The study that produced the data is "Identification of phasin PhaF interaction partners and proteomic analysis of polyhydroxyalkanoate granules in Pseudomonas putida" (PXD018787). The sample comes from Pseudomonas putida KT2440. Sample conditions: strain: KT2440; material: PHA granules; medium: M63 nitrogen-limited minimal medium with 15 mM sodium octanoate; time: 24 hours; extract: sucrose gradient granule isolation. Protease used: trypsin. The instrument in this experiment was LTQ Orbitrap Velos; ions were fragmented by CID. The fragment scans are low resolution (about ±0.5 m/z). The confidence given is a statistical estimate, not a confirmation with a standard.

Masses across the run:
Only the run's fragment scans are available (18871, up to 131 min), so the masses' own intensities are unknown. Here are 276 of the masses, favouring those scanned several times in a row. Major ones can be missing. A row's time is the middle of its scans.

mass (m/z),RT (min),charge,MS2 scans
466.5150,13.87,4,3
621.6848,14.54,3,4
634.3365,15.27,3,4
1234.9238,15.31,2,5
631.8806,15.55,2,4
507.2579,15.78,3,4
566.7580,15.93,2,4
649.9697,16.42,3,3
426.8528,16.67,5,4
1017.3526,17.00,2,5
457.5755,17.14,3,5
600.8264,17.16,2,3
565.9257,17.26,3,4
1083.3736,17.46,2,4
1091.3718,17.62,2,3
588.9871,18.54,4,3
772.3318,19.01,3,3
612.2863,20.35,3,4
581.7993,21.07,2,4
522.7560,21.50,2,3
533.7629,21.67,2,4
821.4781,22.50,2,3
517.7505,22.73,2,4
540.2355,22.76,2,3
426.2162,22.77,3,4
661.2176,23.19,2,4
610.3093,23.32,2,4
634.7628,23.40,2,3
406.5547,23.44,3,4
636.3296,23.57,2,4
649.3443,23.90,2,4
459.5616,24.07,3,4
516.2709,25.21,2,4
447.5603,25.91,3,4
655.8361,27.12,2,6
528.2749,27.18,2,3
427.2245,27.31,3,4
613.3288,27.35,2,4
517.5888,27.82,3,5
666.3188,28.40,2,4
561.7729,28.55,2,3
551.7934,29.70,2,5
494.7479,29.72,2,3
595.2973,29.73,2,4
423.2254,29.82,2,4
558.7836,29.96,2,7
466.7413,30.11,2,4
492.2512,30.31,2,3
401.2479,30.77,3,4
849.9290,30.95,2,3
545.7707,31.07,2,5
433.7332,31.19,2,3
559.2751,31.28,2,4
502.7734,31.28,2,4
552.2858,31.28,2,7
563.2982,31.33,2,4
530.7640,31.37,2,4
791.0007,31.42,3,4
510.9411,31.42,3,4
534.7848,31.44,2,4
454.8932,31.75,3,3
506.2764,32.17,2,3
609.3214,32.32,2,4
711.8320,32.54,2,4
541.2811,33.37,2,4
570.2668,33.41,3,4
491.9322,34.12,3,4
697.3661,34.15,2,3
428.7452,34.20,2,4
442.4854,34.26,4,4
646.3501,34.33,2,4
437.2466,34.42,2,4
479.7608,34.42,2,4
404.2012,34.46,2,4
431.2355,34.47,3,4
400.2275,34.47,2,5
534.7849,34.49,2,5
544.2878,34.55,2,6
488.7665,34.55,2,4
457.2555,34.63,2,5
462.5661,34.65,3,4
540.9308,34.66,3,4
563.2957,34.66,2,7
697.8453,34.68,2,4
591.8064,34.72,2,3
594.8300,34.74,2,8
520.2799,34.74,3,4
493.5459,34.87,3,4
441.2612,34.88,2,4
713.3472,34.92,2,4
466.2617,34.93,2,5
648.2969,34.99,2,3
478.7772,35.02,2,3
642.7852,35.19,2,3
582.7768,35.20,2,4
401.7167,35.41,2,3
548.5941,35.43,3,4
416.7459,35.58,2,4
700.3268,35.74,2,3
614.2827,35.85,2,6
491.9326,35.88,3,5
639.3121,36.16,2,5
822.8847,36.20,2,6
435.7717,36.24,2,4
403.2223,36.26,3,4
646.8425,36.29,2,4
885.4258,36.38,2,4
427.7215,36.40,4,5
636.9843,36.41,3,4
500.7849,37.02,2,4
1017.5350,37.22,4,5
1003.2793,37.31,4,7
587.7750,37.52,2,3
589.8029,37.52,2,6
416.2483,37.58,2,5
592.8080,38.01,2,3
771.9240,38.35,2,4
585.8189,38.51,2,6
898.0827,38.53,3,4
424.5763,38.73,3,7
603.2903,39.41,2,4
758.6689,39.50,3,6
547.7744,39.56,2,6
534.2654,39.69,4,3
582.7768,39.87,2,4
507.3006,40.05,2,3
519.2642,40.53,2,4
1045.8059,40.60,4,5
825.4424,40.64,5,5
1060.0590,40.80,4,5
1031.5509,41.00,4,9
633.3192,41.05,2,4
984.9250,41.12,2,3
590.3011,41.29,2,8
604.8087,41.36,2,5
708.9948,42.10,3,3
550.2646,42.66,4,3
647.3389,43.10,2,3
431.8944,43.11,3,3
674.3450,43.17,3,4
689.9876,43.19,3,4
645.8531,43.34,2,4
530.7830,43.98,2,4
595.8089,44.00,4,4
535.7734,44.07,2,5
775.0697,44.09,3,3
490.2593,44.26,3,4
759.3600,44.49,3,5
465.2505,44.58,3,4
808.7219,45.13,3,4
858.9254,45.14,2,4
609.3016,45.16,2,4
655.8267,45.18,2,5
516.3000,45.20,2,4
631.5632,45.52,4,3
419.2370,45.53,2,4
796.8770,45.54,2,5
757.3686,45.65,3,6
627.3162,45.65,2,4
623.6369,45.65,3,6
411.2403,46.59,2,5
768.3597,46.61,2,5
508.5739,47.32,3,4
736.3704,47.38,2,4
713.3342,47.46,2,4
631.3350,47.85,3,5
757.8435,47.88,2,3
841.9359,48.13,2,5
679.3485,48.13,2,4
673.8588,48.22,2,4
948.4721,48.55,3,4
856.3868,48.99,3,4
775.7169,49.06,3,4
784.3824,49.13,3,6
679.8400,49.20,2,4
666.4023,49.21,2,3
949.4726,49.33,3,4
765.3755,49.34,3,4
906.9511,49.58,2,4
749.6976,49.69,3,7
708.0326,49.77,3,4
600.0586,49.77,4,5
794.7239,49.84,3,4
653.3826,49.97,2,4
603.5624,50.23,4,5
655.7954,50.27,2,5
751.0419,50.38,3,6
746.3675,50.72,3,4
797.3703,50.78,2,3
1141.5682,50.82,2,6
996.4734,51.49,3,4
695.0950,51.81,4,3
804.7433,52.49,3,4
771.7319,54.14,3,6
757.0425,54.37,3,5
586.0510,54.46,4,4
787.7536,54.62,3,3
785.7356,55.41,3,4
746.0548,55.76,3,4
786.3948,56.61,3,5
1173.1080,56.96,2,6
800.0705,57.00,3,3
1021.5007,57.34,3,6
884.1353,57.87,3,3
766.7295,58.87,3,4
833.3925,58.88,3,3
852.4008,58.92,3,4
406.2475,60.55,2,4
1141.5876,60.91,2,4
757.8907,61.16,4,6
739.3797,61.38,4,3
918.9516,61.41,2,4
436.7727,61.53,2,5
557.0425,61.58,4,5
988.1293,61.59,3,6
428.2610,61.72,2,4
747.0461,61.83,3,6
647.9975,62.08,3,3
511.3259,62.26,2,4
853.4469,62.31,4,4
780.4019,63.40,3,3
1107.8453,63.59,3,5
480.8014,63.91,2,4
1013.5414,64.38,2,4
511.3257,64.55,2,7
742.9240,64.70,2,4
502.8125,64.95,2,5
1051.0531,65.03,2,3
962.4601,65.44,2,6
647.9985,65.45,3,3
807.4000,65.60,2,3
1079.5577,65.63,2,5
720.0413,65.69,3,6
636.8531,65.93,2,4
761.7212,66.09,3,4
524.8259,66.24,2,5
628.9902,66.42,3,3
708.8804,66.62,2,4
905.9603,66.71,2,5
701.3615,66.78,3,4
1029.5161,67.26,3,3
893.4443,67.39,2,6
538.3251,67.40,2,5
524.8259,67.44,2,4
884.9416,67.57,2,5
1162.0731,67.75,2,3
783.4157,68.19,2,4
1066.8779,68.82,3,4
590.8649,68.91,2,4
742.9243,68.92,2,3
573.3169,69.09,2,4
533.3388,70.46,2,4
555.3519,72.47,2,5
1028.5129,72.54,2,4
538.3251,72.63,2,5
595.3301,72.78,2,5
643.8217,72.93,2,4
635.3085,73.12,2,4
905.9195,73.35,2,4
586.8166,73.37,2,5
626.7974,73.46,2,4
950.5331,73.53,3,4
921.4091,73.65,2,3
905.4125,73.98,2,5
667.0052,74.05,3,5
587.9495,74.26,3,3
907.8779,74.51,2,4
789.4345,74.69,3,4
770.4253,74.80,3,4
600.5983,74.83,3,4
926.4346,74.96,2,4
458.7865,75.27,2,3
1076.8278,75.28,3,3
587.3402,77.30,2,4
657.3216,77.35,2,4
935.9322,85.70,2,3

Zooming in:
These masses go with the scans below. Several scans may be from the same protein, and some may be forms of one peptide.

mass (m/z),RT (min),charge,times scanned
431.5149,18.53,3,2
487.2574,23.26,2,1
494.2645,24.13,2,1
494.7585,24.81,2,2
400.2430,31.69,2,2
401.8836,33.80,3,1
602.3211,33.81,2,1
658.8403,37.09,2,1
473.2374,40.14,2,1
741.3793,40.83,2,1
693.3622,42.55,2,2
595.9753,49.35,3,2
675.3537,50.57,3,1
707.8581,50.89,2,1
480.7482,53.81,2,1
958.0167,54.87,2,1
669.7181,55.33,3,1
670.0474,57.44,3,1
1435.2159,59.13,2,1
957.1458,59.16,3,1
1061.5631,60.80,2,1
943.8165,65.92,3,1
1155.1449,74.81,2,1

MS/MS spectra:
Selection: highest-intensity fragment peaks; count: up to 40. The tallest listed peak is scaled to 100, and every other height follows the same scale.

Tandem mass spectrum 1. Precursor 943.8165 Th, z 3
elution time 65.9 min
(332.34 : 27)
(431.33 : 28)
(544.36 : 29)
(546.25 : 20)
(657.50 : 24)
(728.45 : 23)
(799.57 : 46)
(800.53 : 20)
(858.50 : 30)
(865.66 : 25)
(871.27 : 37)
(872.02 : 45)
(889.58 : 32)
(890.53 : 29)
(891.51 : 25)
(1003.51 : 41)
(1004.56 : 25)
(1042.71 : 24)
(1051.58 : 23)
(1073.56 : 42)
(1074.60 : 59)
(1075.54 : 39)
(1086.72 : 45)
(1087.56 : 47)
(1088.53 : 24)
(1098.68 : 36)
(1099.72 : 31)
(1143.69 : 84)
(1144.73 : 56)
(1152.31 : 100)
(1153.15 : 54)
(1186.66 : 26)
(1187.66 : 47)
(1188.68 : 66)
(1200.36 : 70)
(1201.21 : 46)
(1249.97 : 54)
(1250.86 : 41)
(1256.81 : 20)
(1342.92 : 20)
Best hit: LSPQTPAYDIQQAC[+57.0215]GTGLEAALLVANK
Posterior probability: 90%
Source protein: Thiolase family protein (PP_0582, Q88QB2)
Matched peaks: y3 at 332.34 | y4 at 431.33 | y5 at 544.36 | y6 at 657.50 | y7 at 728.45 | y8 at 799.57 | y8 iso1 at 800.53 | b8 at 858.50 | b20-H2O++ at 1042.71 | b20++ at 1051.58 | b10 or b21++ at 1086.72 | y11 at 1098.68 | y11 iso1 at 1099.72 | b22++ at 1143.69 | y22++ at 1152.31 | a11 at 1186.66 | b23++ at 1200.36 | b24++ at 1249.97 | y13 at 1256.81

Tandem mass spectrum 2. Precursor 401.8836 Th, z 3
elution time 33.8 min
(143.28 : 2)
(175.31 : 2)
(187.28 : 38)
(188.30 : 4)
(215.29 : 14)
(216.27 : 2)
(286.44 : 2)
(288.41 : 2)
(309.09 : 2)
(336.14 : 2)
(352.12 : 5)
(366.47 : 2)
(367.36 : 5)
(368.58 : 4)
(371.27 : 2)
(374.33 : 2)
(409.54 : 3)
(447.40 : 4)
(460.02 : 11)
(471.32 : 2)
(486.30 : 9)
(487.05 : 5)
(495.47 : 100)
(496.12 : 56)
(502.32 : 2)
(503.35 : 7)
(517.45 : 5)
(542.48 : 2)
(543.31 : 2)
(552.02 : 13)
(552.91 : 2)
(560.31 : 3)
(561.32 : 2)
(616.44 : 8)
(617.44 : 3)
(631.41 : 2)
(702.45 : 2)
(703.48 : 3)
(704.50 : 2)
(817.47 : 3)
Best hit: TLATDAALYHK
Posterior probability: 99%
Source protein: Probable malate:quinone oxidoreductase 1 (mqo1, Q88PU7)
Matched peaks: a2 at 187.28 | b2 at 215.29 | y7++ at 409.54 | y3 at 447.40 | y8++ at 460.02 | y9-H2O++ at 486.30 | y9++ at 495.47 | b5 at 502.32 | y10++ at 552.02 | y4 at 560.31 | y5 at 631.41 | y6 at 702.45 | y7 at 817.47

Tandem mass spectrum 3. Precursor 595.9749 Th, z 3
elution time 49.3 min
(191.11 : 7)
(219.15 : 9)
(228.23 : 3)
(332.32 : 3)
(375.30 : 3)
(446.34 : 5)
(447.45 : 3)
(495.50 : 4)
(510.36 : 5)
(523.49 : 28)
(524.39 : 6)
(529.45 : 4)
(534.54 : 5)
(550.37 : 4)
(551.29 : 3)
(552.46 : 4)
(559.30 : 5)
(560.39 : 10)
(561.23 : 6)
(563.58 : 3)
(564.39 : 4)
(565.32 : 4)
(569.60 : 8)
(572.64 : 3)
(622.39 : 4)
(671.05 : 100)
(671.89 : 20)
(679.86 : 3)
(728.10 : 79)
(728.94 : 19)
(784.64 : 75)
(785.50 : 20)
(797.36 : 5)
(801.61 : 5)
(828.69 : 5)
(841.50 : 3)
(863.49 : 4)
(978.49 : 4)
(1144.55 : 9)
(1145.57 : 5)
Best hit: AFINPVPHLSYVEGDK
Posterior probability: 90%
Source protein: Probable malate:quinone oxidoreductase 1 (mqo1, Q88PU7)
Matched peaks: a2 at 191.11 | b2 at 219.15 | b3 at 332.32 | b4 at 446.34 | b9++ at 495.50 | y14+++ at 523.49 | y11++ at 622.39 | y12++ at 671.05 | y13++ at 728.10 | y14++ at 784.64 | y7 at 797.36 | y10 at 1144.55 | y10 iso1 at 1145.57

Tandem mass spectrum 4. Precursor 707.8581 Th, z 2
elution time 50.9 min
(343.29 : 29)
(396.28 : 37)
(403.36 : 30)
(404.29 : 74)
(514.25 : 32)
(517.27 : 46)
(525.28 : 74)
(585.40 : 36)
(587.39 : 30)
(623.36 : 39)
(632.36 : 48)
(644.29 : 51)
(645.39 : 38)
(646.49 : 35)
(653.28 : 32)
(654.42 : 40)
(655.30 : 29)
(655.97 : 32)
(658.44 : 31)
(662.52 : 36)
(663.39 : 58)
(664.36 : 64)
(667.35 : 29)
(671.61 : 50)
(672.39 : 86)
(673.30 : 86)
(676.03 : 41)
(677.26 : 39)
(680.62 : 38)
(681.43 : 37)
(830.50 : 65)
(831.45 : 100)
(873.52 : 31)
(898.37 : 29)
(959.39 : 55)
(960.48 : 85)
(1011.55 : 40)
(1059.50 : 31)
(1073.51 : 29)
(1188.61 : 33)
Best hit: INQWQLDLPC[+57.0215]K
Posterior probability: 99%
Source protein: Transglutaminase-like superfamily domain protein (PP_2686, Q88JG3)
Matched peaks: y3 at 404.29 | y4 at 517.27 | b4-NH3 at 525.28 | y5 at 632.36 | y7 at 873.52 | b7 at 898.37 | b8 at 1011.55 | y8 at 1059.50

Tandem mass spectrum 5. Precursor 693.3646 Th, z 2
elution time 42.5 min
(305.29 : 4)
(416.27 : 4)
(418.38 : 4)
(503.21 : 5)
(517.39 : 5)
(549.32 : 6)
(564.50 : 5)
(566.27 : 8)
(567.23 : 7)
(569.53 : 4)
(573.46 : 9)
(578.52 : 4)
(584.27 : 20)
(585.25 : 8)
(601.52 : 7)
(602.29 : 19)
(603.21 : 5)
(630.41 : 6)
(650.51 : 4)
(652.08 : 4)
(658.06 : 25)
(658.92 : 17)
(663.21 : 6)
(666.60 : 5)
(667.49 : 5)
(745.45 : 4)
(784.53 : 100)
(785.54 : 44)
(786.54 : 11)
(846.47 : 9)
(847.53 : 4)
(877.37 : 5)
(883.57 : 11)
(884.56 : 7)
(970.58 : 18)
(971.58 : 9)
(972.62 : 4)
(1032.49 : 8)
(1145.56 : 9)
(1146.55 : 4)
Best hit: DDGQSVPAVVIGTK
Posterior probability: 99%
Source protein: Quinate dehydrogenase (Quinone) (quiA, Q88GZ6)
Matched peaks: y3 at 305.29 | b4 at 416.27 | y4 at 418.38 | b5 at 503.21 | y5 at 517.39 | y12++ at 578.52 | b6-H2O at 584.27 | b6 at 602.29 | b6 iso1 at 603.21 | y8 at 784.53 | y8 iso1 at 785.54 | y9 at 883.57 | y9 iso1 at 884.56 | y10 at 970.58 | y10 iso1 at 971.58

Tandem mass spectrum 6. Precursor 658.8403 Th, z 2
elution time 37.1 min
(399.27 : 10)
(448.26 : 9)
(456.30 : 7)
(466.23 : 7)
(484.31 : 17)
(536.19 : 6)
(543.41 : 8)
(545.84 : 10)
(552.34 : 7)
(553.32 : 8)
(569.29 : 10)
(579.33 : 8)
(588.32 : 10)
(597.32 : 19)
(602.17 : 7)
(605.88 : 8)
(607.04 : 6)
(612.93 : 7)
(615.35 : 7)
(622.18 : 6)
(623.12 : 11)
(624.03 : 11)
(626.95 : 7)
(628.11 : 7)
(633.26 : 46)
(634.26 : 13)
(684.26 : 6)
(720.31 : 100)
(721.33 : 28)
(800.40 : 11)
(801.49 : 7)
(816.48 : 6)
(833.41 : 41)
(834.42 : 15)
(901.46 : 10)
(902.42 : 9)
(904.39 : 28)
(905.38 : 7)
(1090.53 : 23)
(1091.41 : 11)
Best hit: LLGEAISGQESGR
Posterior probability: 99%
Source protein: Oxidoreductase (PP_5273, Q88CA8)
Matched peaks: y4 at 448.26 | a5 at 456.30 | b5-H2O at 466.23 | b5 at 484.31 | y11++ at 545.84 | b6-H2O at 579.33 | b6 at 597.32 | y6-H2O at 615.35 | y6 at 633.26 | y6 iso1 at 634.26 | b7 at 684.26 | y7 at 720.31 | y7 iso1 at 721.33 | y8-NH3 at 816.48 | y8 at 833.41 | y8 iso1 at 834.42 | y9 at 904.39 | y9 iso1 at 905.38 | y11 at 1090.53 | y11 iso1 at 1091.41

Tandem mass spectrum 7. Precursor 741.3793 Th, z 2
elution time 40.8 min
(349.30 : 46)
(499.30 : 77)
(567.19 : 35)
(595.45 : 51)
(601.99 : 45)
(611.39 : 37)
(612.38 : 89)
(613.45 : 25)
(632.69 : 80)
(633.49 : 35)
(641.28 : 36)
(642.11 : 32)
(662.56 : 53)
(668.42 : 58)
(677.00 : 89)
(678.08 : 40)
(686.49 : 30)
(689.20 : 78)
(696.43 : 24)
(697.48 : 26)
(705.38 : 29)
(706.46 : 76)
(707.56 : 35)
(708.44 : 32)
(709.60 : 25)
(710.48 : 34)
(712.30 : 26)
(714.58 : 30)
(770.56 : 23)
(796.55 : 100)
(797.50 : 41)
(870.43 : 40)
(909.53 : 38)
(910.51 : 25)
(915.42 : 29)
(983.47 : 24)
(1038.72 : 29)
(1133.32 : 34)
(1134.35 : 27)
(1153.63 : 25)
Best hit: AEQDELALLSHQK
Posterior probability: 99%
Source protein: Thiolase family protein (PP_0582, Q88QB2)
Matched peaks: y4 at 499.30 | y5 at 612.38 | y5 iso1 at 613.45 | y11++ at 641.28 | b6 at 686.49 | y7 at 796.55 | y7 iso1 at 797.50 | b8 at 870.43 | y8 at 909.53 | y8 iso1 at 910.51 | b9 at 983.47 | y9 at 1038.72 | y10 at 1153.63

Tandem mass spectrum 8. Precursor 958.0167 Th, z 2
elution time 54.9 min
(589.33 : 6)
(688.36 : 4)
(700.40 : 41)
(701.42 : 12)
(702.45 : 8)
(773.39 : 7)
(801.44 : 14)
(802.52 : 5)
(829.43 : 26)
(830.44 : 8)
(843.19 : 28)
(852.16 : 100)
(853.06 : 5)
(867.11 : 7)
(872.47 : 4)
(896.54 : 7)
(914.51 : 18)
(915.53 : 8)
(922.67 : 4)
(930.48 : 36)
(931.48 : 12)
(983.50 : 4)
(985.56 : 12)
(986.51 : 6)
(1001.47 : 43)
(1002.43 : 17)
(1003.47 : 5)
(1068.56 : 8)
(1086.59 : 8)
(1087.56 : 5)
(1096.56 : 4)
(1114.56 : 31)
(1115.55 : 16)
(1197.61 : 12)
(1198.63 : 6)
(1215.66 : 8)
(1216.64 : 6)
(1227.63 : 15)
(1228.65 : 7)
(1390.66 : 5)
Best hit: VLPAGSYIIATEPLGEER
Posterior probability: 90%
Source protein: Oxidoreductase (PP_5273, Q88CA8)
Matched peaks: b7 at 688.36 | y6 at 700.40 | y6 iso1 at 701.42 | a8 at 773.39 | b8 at 801.44 | b8 iso1 at 802.52 | y7 at 829.43 | y7 iso1 at 830.44 | y16++ at 852.16 | b9-H2O at 896.54 | b9 at 914.51 | b9 iso1 at 915.53 | y8 at 930.48 | y8 iso1 at 931.48 | y9-H2O at 983.50 | b10 at 985.56 | b10 iso1 at 986.51 | y9 at 1001.47 | y9 iso1 at 1002.43 | b11-H2O at 1068.56 | b11 at 1086.59 | b11 iso1 at 1087.56 | y10-H2O at 1096.56 | y10 at 1114.56 | y10 iso1 at 1115.55 | b12-H2O at 1197.61 | b12 at 1215.66 | b12 iso1 at 1216.64 | y11 at 1227.63 | y11 iso1 at 1228.65 | y12 at 1390.66

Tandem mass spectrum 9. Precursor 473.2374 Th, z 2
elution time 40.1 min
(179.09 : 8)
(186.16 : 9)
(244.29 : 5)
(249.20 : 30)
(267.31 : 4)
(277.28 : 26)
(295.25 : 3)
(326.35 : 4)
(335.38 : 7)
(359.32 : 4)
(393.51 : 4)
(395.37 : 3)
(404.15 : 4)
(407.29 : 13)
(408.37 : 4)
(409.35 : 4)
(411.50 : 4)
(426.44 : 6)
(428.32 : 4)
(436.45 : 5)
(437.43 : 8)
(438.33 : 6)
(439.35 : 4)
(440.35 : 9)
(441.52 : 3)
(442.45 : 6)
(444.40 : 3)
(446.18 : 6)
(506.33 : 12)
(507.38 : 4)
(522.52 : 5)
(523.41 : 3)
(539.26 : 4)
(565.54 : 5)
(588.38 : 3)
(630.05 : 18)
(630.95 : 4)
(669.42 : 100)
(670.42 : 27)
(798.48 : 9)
Best hit: FEYVYPK
Posterior probability: 99%
Source protein: Acetolactate synthase (ilvI, Q88DY8)
Matched peaks: y2 at 244.29 | a2 at 249.20 | b2 at 277.28 | y5++ at 335.38 | y3 at 407.29 | y3 iso1 at 408.37 | b3 at 440.35 | b3 iso1 at 441.52 | y4 at 506.33 | y4 iso1 at 507.38 | b4 at 539.26 | y5 at 669.42 | y5 iso1 at 670.42 | y6 at 798.48

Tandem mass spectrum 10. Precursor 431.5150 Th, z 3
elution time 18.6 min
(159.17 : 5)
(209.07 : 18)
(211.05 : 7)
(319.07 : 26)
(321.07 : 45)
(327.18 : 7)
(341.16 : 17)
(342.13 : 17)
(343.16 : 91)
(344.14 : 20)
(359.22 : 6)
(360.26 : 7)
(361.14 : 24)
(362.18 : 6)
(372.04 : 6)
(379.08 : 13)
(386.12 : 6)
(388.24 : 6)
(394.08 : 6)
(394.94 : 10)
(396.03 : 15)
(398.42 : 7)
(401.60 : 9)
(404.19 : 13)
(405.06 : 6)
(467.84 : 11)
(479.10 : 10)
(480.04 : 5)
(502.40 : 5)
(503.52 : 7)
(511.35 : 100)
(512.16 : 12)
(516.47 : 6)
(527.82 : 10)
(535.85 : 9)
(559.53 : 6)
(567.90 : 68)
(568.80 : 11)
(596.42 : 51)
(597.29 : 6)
Best hit: TGLSM[+15.9949]GEHC[+57.0215]ER
Posterior probability: 85%
Also possible: none of these (confidence 15%)
Source protein: Thiolase family protein (PP_0582, Q88QB2)
Matched peaks: b2 at 159.17 | b4-H2O or y8+++ at 341.16 | b4 at 359.22 | y9+++ at 379.08 | y6++ at 394.08 | y7++ at 467.84 | y8++ at 511.35 | y9++ at 567.90 | y10++ at 596.42

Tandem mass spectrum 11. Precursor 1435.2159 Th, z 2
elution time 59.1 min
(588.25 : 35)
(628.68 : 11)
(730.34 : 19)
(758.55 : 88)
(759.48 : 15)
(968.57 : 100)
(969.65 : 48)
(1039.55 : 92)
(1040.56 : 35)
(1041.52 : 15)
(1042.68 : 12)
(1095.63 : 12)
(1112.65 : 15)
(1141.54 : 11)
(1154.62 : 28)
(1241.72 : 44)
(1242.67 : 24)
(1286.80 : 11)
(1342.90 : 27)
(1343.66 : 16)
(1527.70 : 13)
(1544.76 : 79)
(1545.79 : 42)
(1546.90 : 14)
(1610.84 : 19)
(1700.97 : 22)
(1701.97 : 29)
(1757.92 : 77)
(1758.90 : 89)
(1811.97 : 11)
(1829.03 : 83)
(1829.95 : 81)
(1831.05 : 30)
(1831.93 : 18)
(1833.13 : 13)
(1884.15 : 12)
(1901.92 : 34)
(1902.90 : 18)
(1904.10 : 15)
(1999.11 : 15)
Best hit: IALGQIDC[+57.0215]GIAGGVDSTSDAPIAVNEGLR
Posterior probability: 90%
Source protein: Thiolase family protein (PP_0582, Q88QB2)
Matched peaks: y5 at 588.25 | y7 at 758.55 | y7 iso1 at 759.48 | y9 at 968.57 | y9 iso1 at 969.65 | y10 at 1039.55 | y10 iso1 at 1040.56 | b11-NH3 at 1095.63 | b11 at 1112.65 | a12 at 1141.54 | y11 at 1154.62 | y12 at 1241.72 | y12 iso1 at 1242.67 | y26++ at 1286.80 | y13 at 1342.90 | b16 at 1527.70 | y15 at 1544.76 | y15 iso1 at 1545.79 | b17-H2O at 1610.84 | y17 at 1700.97 | y18 at 1757.92 | y18 iso1 at 1758.90 | y19-NH3 at 1811.97 | y19 at 1829.03 | y19 iso1 at 1829.95 | b20 at 1901.92 | b20 iso1 at 1902.90 | y21 or b21 at 1999.11

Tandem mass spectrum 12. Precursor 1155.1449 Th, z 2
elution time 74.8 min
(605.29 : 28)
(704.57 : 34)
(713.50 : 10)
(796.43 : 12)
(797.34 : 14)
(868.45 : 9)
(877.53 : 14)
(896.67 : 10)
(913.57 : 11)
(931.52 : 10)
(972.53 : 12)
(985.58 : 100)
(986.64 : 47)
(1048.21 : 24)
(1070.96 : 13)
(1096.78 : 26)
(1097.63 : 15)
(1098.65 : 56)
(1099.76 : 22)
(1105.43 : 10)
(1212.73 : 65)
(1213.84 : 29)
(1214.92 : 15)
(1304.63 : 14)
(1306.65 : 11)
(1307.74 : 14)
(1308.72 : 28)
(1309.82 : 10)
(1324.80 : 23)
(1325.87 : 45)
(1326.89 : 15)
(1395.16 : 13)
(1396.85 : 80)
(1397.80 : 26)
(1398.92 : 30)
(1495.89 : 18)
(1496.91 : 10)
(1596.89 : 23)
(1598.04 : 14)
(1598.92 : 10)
Best hit: unassigned

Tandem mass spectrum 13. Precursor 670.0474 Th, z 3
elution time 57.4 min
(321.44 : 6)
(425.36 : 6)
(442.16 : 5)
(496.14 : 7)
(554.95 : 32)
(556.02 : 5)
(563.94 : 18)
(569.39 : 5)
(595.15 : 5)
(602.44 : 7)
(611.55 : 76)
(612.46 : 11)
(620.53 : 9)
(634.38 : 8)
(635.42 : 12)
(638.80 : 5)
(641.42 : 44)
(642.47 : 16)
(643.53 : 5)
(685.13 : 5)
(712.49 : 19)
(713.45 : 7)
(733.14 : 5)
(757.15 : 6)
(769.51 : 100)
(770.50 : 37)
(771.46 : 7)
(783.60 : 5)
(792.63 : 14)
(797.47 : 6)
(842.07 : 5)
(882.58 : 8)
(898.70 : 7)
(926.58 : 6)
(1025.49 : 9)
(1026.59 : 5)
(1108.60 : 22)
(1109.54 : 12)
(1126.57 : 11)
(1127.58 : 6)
Best hit: VLLVAN[+0.9840]GEEVTIGAPVVAGAK
Posterior probability: 95%
Source protein: Large ribosomal subunit protein bL21 (rplU, Q88Q10)
Matched peaks: y7++ at 321.44 | b4 at 425.36 | b11-H2O++ at 554.95 | b11++ at 563.94 | b12-H2O++ or b6 at 611.55 | b12++ at 620.53 | y7 at 641.42 | y7 iso1 at 642.47 | y8 at 712.49 | y8 iso1 at 713.45 | b15++ at 733.14 | y16++ at 757.15 | y9 at 769.51 | y9 iso1 at 770.50 | y17-H2O++ at 783.60 | y17++ at 792.63 | b8 at 797.47 | y18++ at 842.07 | y10 at 882.58 | y19++ at 898.70 | b9 at 926.58 | b10 at 1025.49 | b10 iso1 at 1026.59 | b11-H2O at 1108.60 | b11-H2O iso1 at 1109.54 | b11 at 1126.57 | b11 iso1 at 1127.58

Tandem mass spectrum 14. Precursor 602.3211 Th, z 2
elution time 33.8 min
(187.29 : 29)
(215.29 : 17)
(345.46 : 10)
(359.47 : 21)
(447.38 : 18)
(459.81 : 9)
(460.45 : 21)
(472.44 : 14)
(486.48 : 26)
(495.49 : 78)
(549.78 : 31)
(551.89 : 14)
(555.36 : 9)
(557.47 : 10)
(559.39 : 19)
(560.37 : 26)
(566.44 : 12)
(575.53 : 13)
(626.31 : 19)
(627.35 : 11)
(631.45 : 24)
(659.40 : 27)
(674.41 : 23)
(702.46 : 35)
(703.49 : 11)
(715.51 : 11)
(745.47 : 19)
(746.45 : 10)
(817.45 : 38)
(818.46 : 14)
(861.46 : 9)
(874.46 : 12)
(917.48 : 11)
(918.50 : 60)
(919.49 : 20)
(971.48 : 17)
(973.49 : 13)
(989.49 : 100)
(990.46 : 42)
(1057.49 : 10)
Same neutral mass as scan 2, at another charge and at about the same time. The peaks in common include scan 2's y3, y4, y5, y6, y7, y8++, y9++ and y10++.
Best hit: TLATDAALYHK
Posterior probability: 99%
Source protein: Probable malate:quinone oxidoreductase 1 (mqo1, Q88PU7)
Matched peaks: a2 at 187.29 | b2 at 215.29 | y3 at 447.38 | y8++ at 459.81 | y9-H2O++ at 486.48 | y9++ at 495.49 | y10++ at 551.89 | b6-H2O at 555.36 | y4 at 560.37 | b7-H2O at 626.31 | y5 at 631.45 | y6 at 702.46 | y6 iso1 at 703.49 | y7 at 817.45 | y7 iso1 at 818.46 | y8 at 918.50 | y8 iso1 at 919.49 | y9 at 989.49 | y9 iso1 at 990.46 | b10 at 1057.49

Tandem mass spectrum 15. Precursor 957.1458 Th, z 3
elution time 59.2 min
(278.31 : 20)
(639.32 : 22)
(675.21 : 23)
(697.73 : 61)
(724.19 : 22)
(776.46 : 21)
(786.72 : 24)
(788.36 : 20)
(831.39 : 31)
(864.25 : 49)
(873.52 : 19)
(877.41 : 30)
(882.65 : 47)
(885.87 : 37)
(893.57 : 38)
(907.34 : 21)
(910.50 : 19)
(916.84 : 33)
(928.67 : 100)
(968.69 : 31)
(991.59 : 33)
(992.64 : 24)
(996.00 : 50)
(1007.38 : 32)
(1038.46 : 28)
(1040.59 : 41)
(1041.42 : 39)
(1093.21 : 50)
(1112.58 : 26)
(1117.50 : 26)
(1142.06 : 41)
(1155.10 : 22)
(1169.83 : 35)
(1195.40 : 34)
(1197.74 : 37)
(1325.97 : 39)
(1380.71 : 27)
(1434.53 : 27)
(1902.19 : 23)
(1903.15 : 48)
The same neutral mass as scan 11, in a different charge state and at about the same time. The peaks in common include that scan's b11, b20 and y9.
Best hit: IALGQIDC[+57.0215]GIAGGVDSTSDAPIAVNEGLR
Posterior probability: 90%
Source protein: Thiolase family protein (PP_0582, Q88QB2)
Matched peaks: b19-H2O++ at 907.34 | b9-H2O at 910.50 | b9 at 928.67 | y9 at 968.69 | b11 at 1112.58 | b24++ at 1142.06 | b12 at 1169.83 | b14 at 1325.97 | b20 at 1902.19

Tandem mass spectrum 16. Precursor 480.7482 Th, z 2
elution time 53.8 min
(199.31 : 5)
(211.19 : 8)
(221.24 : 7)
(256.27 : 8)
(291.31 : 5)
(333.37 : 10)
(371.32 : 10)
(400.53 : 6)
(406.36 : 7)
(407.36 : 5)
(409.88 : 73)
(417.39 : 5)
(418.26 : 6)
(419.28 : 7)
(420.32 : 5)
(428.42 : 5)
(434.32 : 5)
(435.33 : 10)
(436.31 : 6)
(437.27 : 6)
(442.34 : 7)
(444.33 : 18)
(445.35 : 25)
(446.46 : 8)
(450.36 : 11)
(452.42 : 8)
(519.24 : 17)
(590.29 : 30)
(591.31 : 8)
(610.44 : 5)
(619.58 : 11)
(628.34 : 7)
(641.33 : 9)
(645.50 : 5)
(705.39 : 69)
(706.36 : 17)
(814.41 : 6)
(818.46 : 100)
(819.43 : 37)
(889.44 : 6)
Best hit: AALDAWWK
Posterior probability: 99%
Source protein: Acetolactate synthase (ilvI, Q88DY8)
Matched peaks: b3 at 256.27 | y2 at 333.37 | b4 at 371.32 | y6++ at 409.88 | b5 at 442.34 | y7++ at 445.35 | y3 at 519.24 | y4 at 590.29 | y4 iso1 at 591.31 | b6-H2O at 610.44 | b6 at 628.34 | y5 at 705.39 | y5 iso1 at 706.36 | b7 at 814.41 | y6 at 818.46 | y6 iso1 at 819.43 | y7 at 889.44

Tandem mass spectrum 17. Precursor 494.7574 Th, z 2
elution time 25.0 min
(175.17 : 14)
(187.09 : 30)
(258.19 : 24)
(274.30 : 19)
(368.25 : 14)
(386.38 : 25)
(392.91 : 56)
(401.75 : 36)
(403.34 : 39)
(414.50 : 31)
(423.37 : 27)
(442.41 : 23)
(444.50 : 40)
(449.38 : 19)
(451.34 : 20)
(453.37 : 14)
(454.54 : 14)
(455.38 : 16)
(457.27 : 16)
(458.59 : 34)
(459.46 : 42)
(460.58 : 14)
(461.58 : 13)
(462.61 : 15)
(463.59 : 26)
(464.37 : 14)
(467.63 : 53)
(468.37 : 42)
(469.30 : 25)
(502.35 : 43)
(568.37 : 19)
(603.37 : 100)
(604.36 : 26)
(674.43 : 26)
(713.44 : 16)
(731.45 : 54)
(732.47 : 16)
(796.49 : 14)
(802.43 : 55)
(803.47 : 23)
Best hit: GEAGATVEVR
Posterior probability: 90%
Source protein: Surface adhesion protein (PP_0806, Q88PP2)
Matched peaks: y1 at 175.17 | b2 at 187.09 | b3 at 258.19 | y2 at 274.30 | b5-H2O at 368.25 | y8++ at 401.75 | y3 at 403.34 | y4 at 502.35 | b7-H2O at 568.37 | y5 at 603.37 | y5 iso1 at 604.36 | y6 at 674.43 | y7-H2O at 713.44 | y7 at 731.45 | y7 iso1 at 732.47 | b9-H2O at 796.49 | y8 at 802.43 | y8 iso1 at 803.47

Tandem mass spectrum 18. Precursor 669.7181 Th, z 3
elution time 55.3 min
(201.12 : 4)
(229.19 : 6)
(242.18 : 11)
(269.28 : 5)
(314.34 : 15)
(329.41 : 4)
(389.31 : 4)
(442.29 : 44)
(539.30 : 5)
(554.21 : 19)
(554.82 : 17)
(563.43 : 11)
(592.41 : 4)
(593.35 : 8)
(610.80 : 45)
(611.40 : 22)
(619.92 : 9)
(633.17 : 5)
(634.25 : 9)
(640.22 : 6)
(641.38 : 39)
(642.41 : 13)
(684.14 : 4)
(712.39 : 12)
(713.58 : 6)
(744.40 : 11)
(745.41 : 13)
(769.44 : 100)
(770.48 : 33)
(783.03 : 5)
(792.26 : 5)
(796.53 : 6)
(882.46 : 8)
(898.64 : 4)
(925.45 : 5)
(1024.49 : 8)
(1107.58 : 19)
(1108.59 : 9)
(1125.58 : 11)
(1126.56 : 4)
Relative to scan 13, this peptide measures about 0.99 Da lighter. Shared peaks include scan 13's y7, y8, y9 and y10.
Best hit: VLLVANGEEVTIGAPVVAGAK
Posterior probability: 90%
Source protein: Large ribosomal subunit protein bL21 (rplU, Q88Q10)
Matched peaks: y2-NH3 at 201.12 | b11-H2O++ at 554.21 | b11++ at 563.43 | b6-H2O at 592.41 | b6-NH3 at 593.35 | b12-H2O++ at 610.80 | b12++ at 619.92 | y7 at 641.38 | y7 iso1 at 642.41 | b14++ at 684.14 | y8 at 712.39 | y8 iso1 at 713.58 | y9 at 769.44 | y9 iso1 at 770.48 | y17-H2O++ at 783.03 | b8 at 796.53 | y10 at 882.46 | b9 at 925.45 | b10 at 1024.49 | b11-H2O at 1107.58 | b11-H2O iso1 at 1108.59 | b11 at 1125.58 | b11 iso1 at 1126.56

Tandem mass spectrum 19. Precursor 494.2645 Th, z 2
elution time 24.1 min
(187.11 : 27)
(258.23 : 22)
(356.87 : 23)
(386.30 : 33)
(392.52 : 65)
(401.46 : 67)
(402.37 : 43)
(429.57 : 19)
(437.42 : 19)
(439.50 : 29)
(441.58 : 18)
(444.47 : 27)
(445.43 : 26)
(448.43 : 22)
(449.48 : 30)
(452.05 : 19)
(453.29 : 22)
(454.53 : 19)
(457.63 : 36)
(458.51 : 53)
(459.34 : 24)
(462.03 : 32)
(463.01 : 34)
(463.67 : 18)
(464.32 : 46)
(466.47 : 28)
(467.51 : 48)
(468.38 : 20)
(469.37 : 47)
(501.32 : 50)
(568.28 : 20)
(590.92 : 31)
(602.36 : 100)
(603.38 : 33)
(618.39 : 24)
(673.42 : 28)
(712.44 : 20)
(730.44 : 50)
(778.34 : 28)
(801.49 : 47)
Best hit: GEAGATVQVR
Posterior probability: 90%
Source protein: Surface adhesion protein (PP_0806, Q88PP2)
Matched peaks: b2 at 187.11 | b3 at 258.23 | y7-H2O++ at 356.87 | b5 at 386.30 | y8++ at 401.46 | y4 at 501.32 | b7-H2O at 568.28 | y5 at 602.36 | y5 iso1 at 603.38 | y6 at 673.42 | y7-H2O at 712.44 | y7 at 730.44 | y8 at 801.49

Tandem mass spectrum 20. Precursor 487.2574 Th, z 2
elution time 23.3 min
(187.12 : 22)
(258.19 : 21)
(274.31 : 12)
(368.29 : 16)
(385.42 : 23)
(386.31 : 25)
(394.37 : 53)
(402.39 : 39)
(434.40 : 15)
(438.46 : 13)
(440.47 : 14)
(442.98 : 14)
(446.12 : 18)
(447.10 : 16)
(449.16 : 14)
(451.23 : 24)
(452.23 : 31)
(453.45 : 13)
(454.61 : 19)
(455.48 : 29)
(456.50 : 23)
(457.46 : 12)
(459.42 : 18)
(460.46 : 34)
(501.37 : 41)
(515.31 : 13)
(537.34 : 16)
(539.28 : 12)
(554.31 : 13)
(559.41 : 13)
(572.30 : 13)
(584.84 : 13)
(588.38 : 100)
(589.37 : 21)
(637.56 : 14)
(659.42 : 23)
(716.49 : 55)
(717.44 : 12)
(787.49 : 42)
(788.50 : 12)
Best hit: GEAGASVQVR
Posterior probability: 90%
Source protein: Surface adhesion protein (PP_0806, Q88PP2)
Matched peaks: b2 at 187.12 | b3 at 258.19 | y2 at 274.31 | b5-H2O at 368.29 | b5 at 386.31 | y8++ at 394.37 | y3 at 402.39 | y4 at 501.37 | b7-H2O at 554.31 | b7 at 572.30 | y5 at 588.38 | y5 iso1 at 589.37 | y6 at 659.42 | y7 at 716.49 | y7 iso1 at 717.44 | y8 at 787.49 | y8 iso1 at 788.50

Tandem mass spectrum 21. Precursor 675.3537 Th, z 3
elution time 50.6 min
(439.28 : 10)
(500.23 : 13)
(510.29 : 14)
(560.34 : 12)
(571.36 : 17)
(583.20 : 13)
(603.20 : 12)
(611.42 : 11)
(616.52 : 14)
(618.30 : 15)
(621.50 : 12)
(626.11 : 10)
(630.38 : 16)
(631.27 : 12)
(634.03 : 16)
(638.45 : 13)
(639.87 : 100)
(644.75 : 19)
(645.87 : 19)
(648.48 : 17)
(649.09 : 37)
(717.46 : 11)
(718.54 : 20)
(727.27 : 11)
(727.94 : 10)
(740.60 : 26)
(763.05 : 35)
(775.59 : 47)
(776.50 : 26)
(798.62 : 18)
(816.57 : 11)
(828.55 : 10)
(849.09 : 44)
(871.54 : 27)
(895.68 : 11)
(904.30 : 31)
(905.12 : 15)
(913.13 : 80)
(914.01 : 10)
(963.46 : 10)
Best hit: AQQTAALVHDTLGFAEPVR
Posterior probability: 99%
Source protein: Phosphohistidine phosphatase SixA (sixA, Q88FD1)
Matched peaks: b5 or y4 at 500.23 | y5 or b6 at 571.36 | y11++ at 621.50 | y14++ or b15++ at 763.05 | y7 at 775.59 | y7 iso1 at 776.50 | y15++ at 798.62 | y16++ at 849.09 | y8-NH3 at 871.54 | y17++ at 913.13

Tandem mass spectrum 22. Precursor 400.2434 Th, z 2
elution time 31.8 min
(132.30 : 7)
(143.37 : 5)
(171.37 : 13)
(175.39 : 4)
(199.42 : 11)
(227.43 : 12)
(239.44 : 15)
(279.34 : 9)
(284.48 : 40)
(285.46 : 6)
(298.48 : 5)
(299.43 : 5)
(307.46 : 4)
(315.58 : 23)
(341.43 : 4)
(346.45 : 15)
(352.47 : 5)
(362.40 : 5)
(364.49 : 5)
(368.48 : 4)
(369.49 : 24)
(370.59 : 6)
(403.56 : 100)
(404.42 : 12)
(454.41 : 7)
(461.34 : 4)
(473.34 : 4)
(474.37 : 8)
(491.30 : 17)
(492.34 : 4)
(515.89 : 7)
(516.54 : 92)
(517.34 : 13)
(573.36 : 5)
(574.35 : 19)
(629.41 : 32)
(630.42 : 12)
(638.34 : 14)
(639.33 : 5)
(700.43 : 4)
Best hit: VAILGGNR
Posterior probability: 90%
Source protein: Thiolase family protein (PP_0582, Q88QB2)
Matched peaks: a2 at 143.37 | b2 at 171.37 | y1 at 175.39 | b3 at 284.48 | y6++ at 315.58 | y3 at 346.45 | a4 at 369.49 | y4 at 403.56 | y4 iso1 at 404.42 | b5 at 454.41 | y5 at 516.54 | y6 at 629.41 | y6 iso1 at 630.42

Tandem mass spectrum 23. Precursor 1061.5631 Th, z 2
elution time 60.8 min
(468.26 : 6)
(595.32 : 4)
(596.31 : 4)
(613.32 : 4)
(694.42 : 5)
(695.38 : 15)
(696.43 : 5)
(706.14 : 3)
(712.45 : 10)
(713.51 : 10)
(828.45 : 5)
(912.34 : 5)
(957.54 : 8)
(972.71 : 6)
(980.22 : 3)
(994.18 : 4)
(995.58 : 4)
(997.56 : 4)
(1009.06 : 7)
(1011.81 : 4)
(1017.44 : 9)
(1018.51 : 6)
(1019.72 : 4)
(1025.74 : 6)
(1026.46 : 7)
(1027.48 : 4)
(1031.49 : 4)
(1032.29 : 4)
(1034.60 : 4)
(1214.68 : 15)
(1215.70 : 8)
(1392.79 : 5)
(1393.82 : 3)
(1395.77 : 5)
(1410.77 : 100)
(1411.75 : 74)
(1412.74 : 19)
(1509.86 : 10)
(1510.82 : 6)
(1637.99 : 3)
Best hit: QVAWQVPVGTVEDTGPLGIR
Posterior probability: 99%
Source protein: Quinate dehydrogenase (Quinone) (quiA, Q88GZ6)
Matched peaks: b4-NH3 at 468.26 | b5-H2O at 595.32 | b5-NH3 at 596.31 | b5 at 613.32 | b6-H2O at 694.42 | b6-NH3 at 695.38 | y14++ at 706.14 | b6 at 712.45 | y7 at 713.51 | y8 at 828.45 | y9 at 957.54 | y19++ at 997.56 | y12 at 1214.68 | y12 iso1 at 1215.70 | y14 at 1410.77 | y14 iso1 at 1411.75 | y15 at 1509.86 | b14 at 1510.82 | y16 at 1637.99

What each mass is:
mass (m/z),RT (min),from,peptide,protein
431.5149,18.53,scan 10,TGLSM[+15.9949]GEHC[+57.0215]ER,Thiolase family protein (Q88QB2)
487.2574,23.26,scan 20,GEAGASVQVR,Surface adhesion protein (Q88PP2)
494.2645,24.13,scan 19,GEAGATVQVR,Surface adhesion protein (Q88PP2)
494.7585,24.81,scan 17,GEAGATVEVR,Surface adhesion protein (Q88PP2)
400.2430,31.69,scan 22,VAILGGNR,Thiolase family protein (Q88QB2)
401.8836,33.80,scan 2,TLATDAALYHK,mqo1
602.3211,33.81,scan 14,TLATDAALYHK,mqo1
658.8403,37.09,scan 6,LLGEAISGQESGR,Oxidoreductase (Q88CA8)
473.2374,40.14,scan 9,FEYVYPK,ilvI
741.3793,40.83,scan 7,AEQDELALLSHQK,Thiolase family protein (Q88QB2)
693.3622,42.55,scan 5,DDGQSVPAVVIGTK,quiA
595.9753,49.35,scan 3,AFINPVPHLSYVEGDK,mqo1
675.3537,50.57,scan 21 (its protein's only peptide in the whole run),AQQTAALVHDTLGFAEPVR,sixA (rests on one peptide)
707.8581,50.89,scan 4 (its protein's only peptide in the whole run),INQWQLDLPC[+57.0215]K,Transglutaminase-like superfamily domain protein (Q88JG3) (rests on one peptide)
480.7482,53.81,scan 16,AALDAWWK,ilvI
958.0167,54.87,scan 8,VLPAGSYIIATEPLGEER,Oxidoreductase (Q88CA8)
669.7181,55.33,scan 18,VLLVANGEEVTIGAPVVAGAK,rplU
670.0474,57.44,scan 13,VLLVAN[+0.9840]GEEVTIGAPVVAGAK,rplU
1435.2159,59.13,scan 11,IALGQIDC[+57.0215]GIAGGVDSTSDAPIAVNEGLR,Thiolase family protein (Q88QB2)
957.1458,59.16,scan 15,IALGQIDC[+57.0215]GIAGGVDSTSDAPIAVNEGLR,Thiolase family protein (Q88QB2)
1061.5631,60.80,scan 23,QVAWQVPVGTVEDTGPLGIR,quiA
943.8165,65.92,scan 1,LSPQTPAYDIQQAC[+57.0215]GTGLEAALLVANK,Thiolase family protein (Q88QB2)
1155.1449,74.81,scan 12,unlabelled,-

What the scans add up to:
- Scans 1, 7, 10, 11, 15 and 22: 5 peptides of Thiolase family protein (PP_0582, Q88QB2). These scans cover residues 7-14, 78-133, 172-182 and 192-204 of its 425 residues.
- Scans 2, 3 and 14: 2 peptides of Probable malate:quinone oxidoreductase 1 (mqo1, Q88PU7). These scans cover residues 108-123 and 470-480 of its 502 residues.
- Scans 5 and 23: 2 peptides of Quinate dehydrogenase (Quinone) (quiA, Q88GZ6). These scans cover residues 493-506 and 693-712 of its 805 residues.
- Scans 6 and 8: 2 peptides of Oxidoreductase (PP_5273, Q88CA8). These scans cover residues 253-270 and 382-394 of its 430 residues.
- Scans 9 and 16: 2 peptides of Acetolactate synthase (ilvI, Q88DY8). These scans cover residues 172-178 and 345-352 of its 574 residues.
- Scans 17, 19 and 20: 3 peptides of Surface adhesion protein (PP_0806, Q88PP2). These scans cover residues 2154-2163, 2415-2424 and 2584-2593 of its 6310 residues.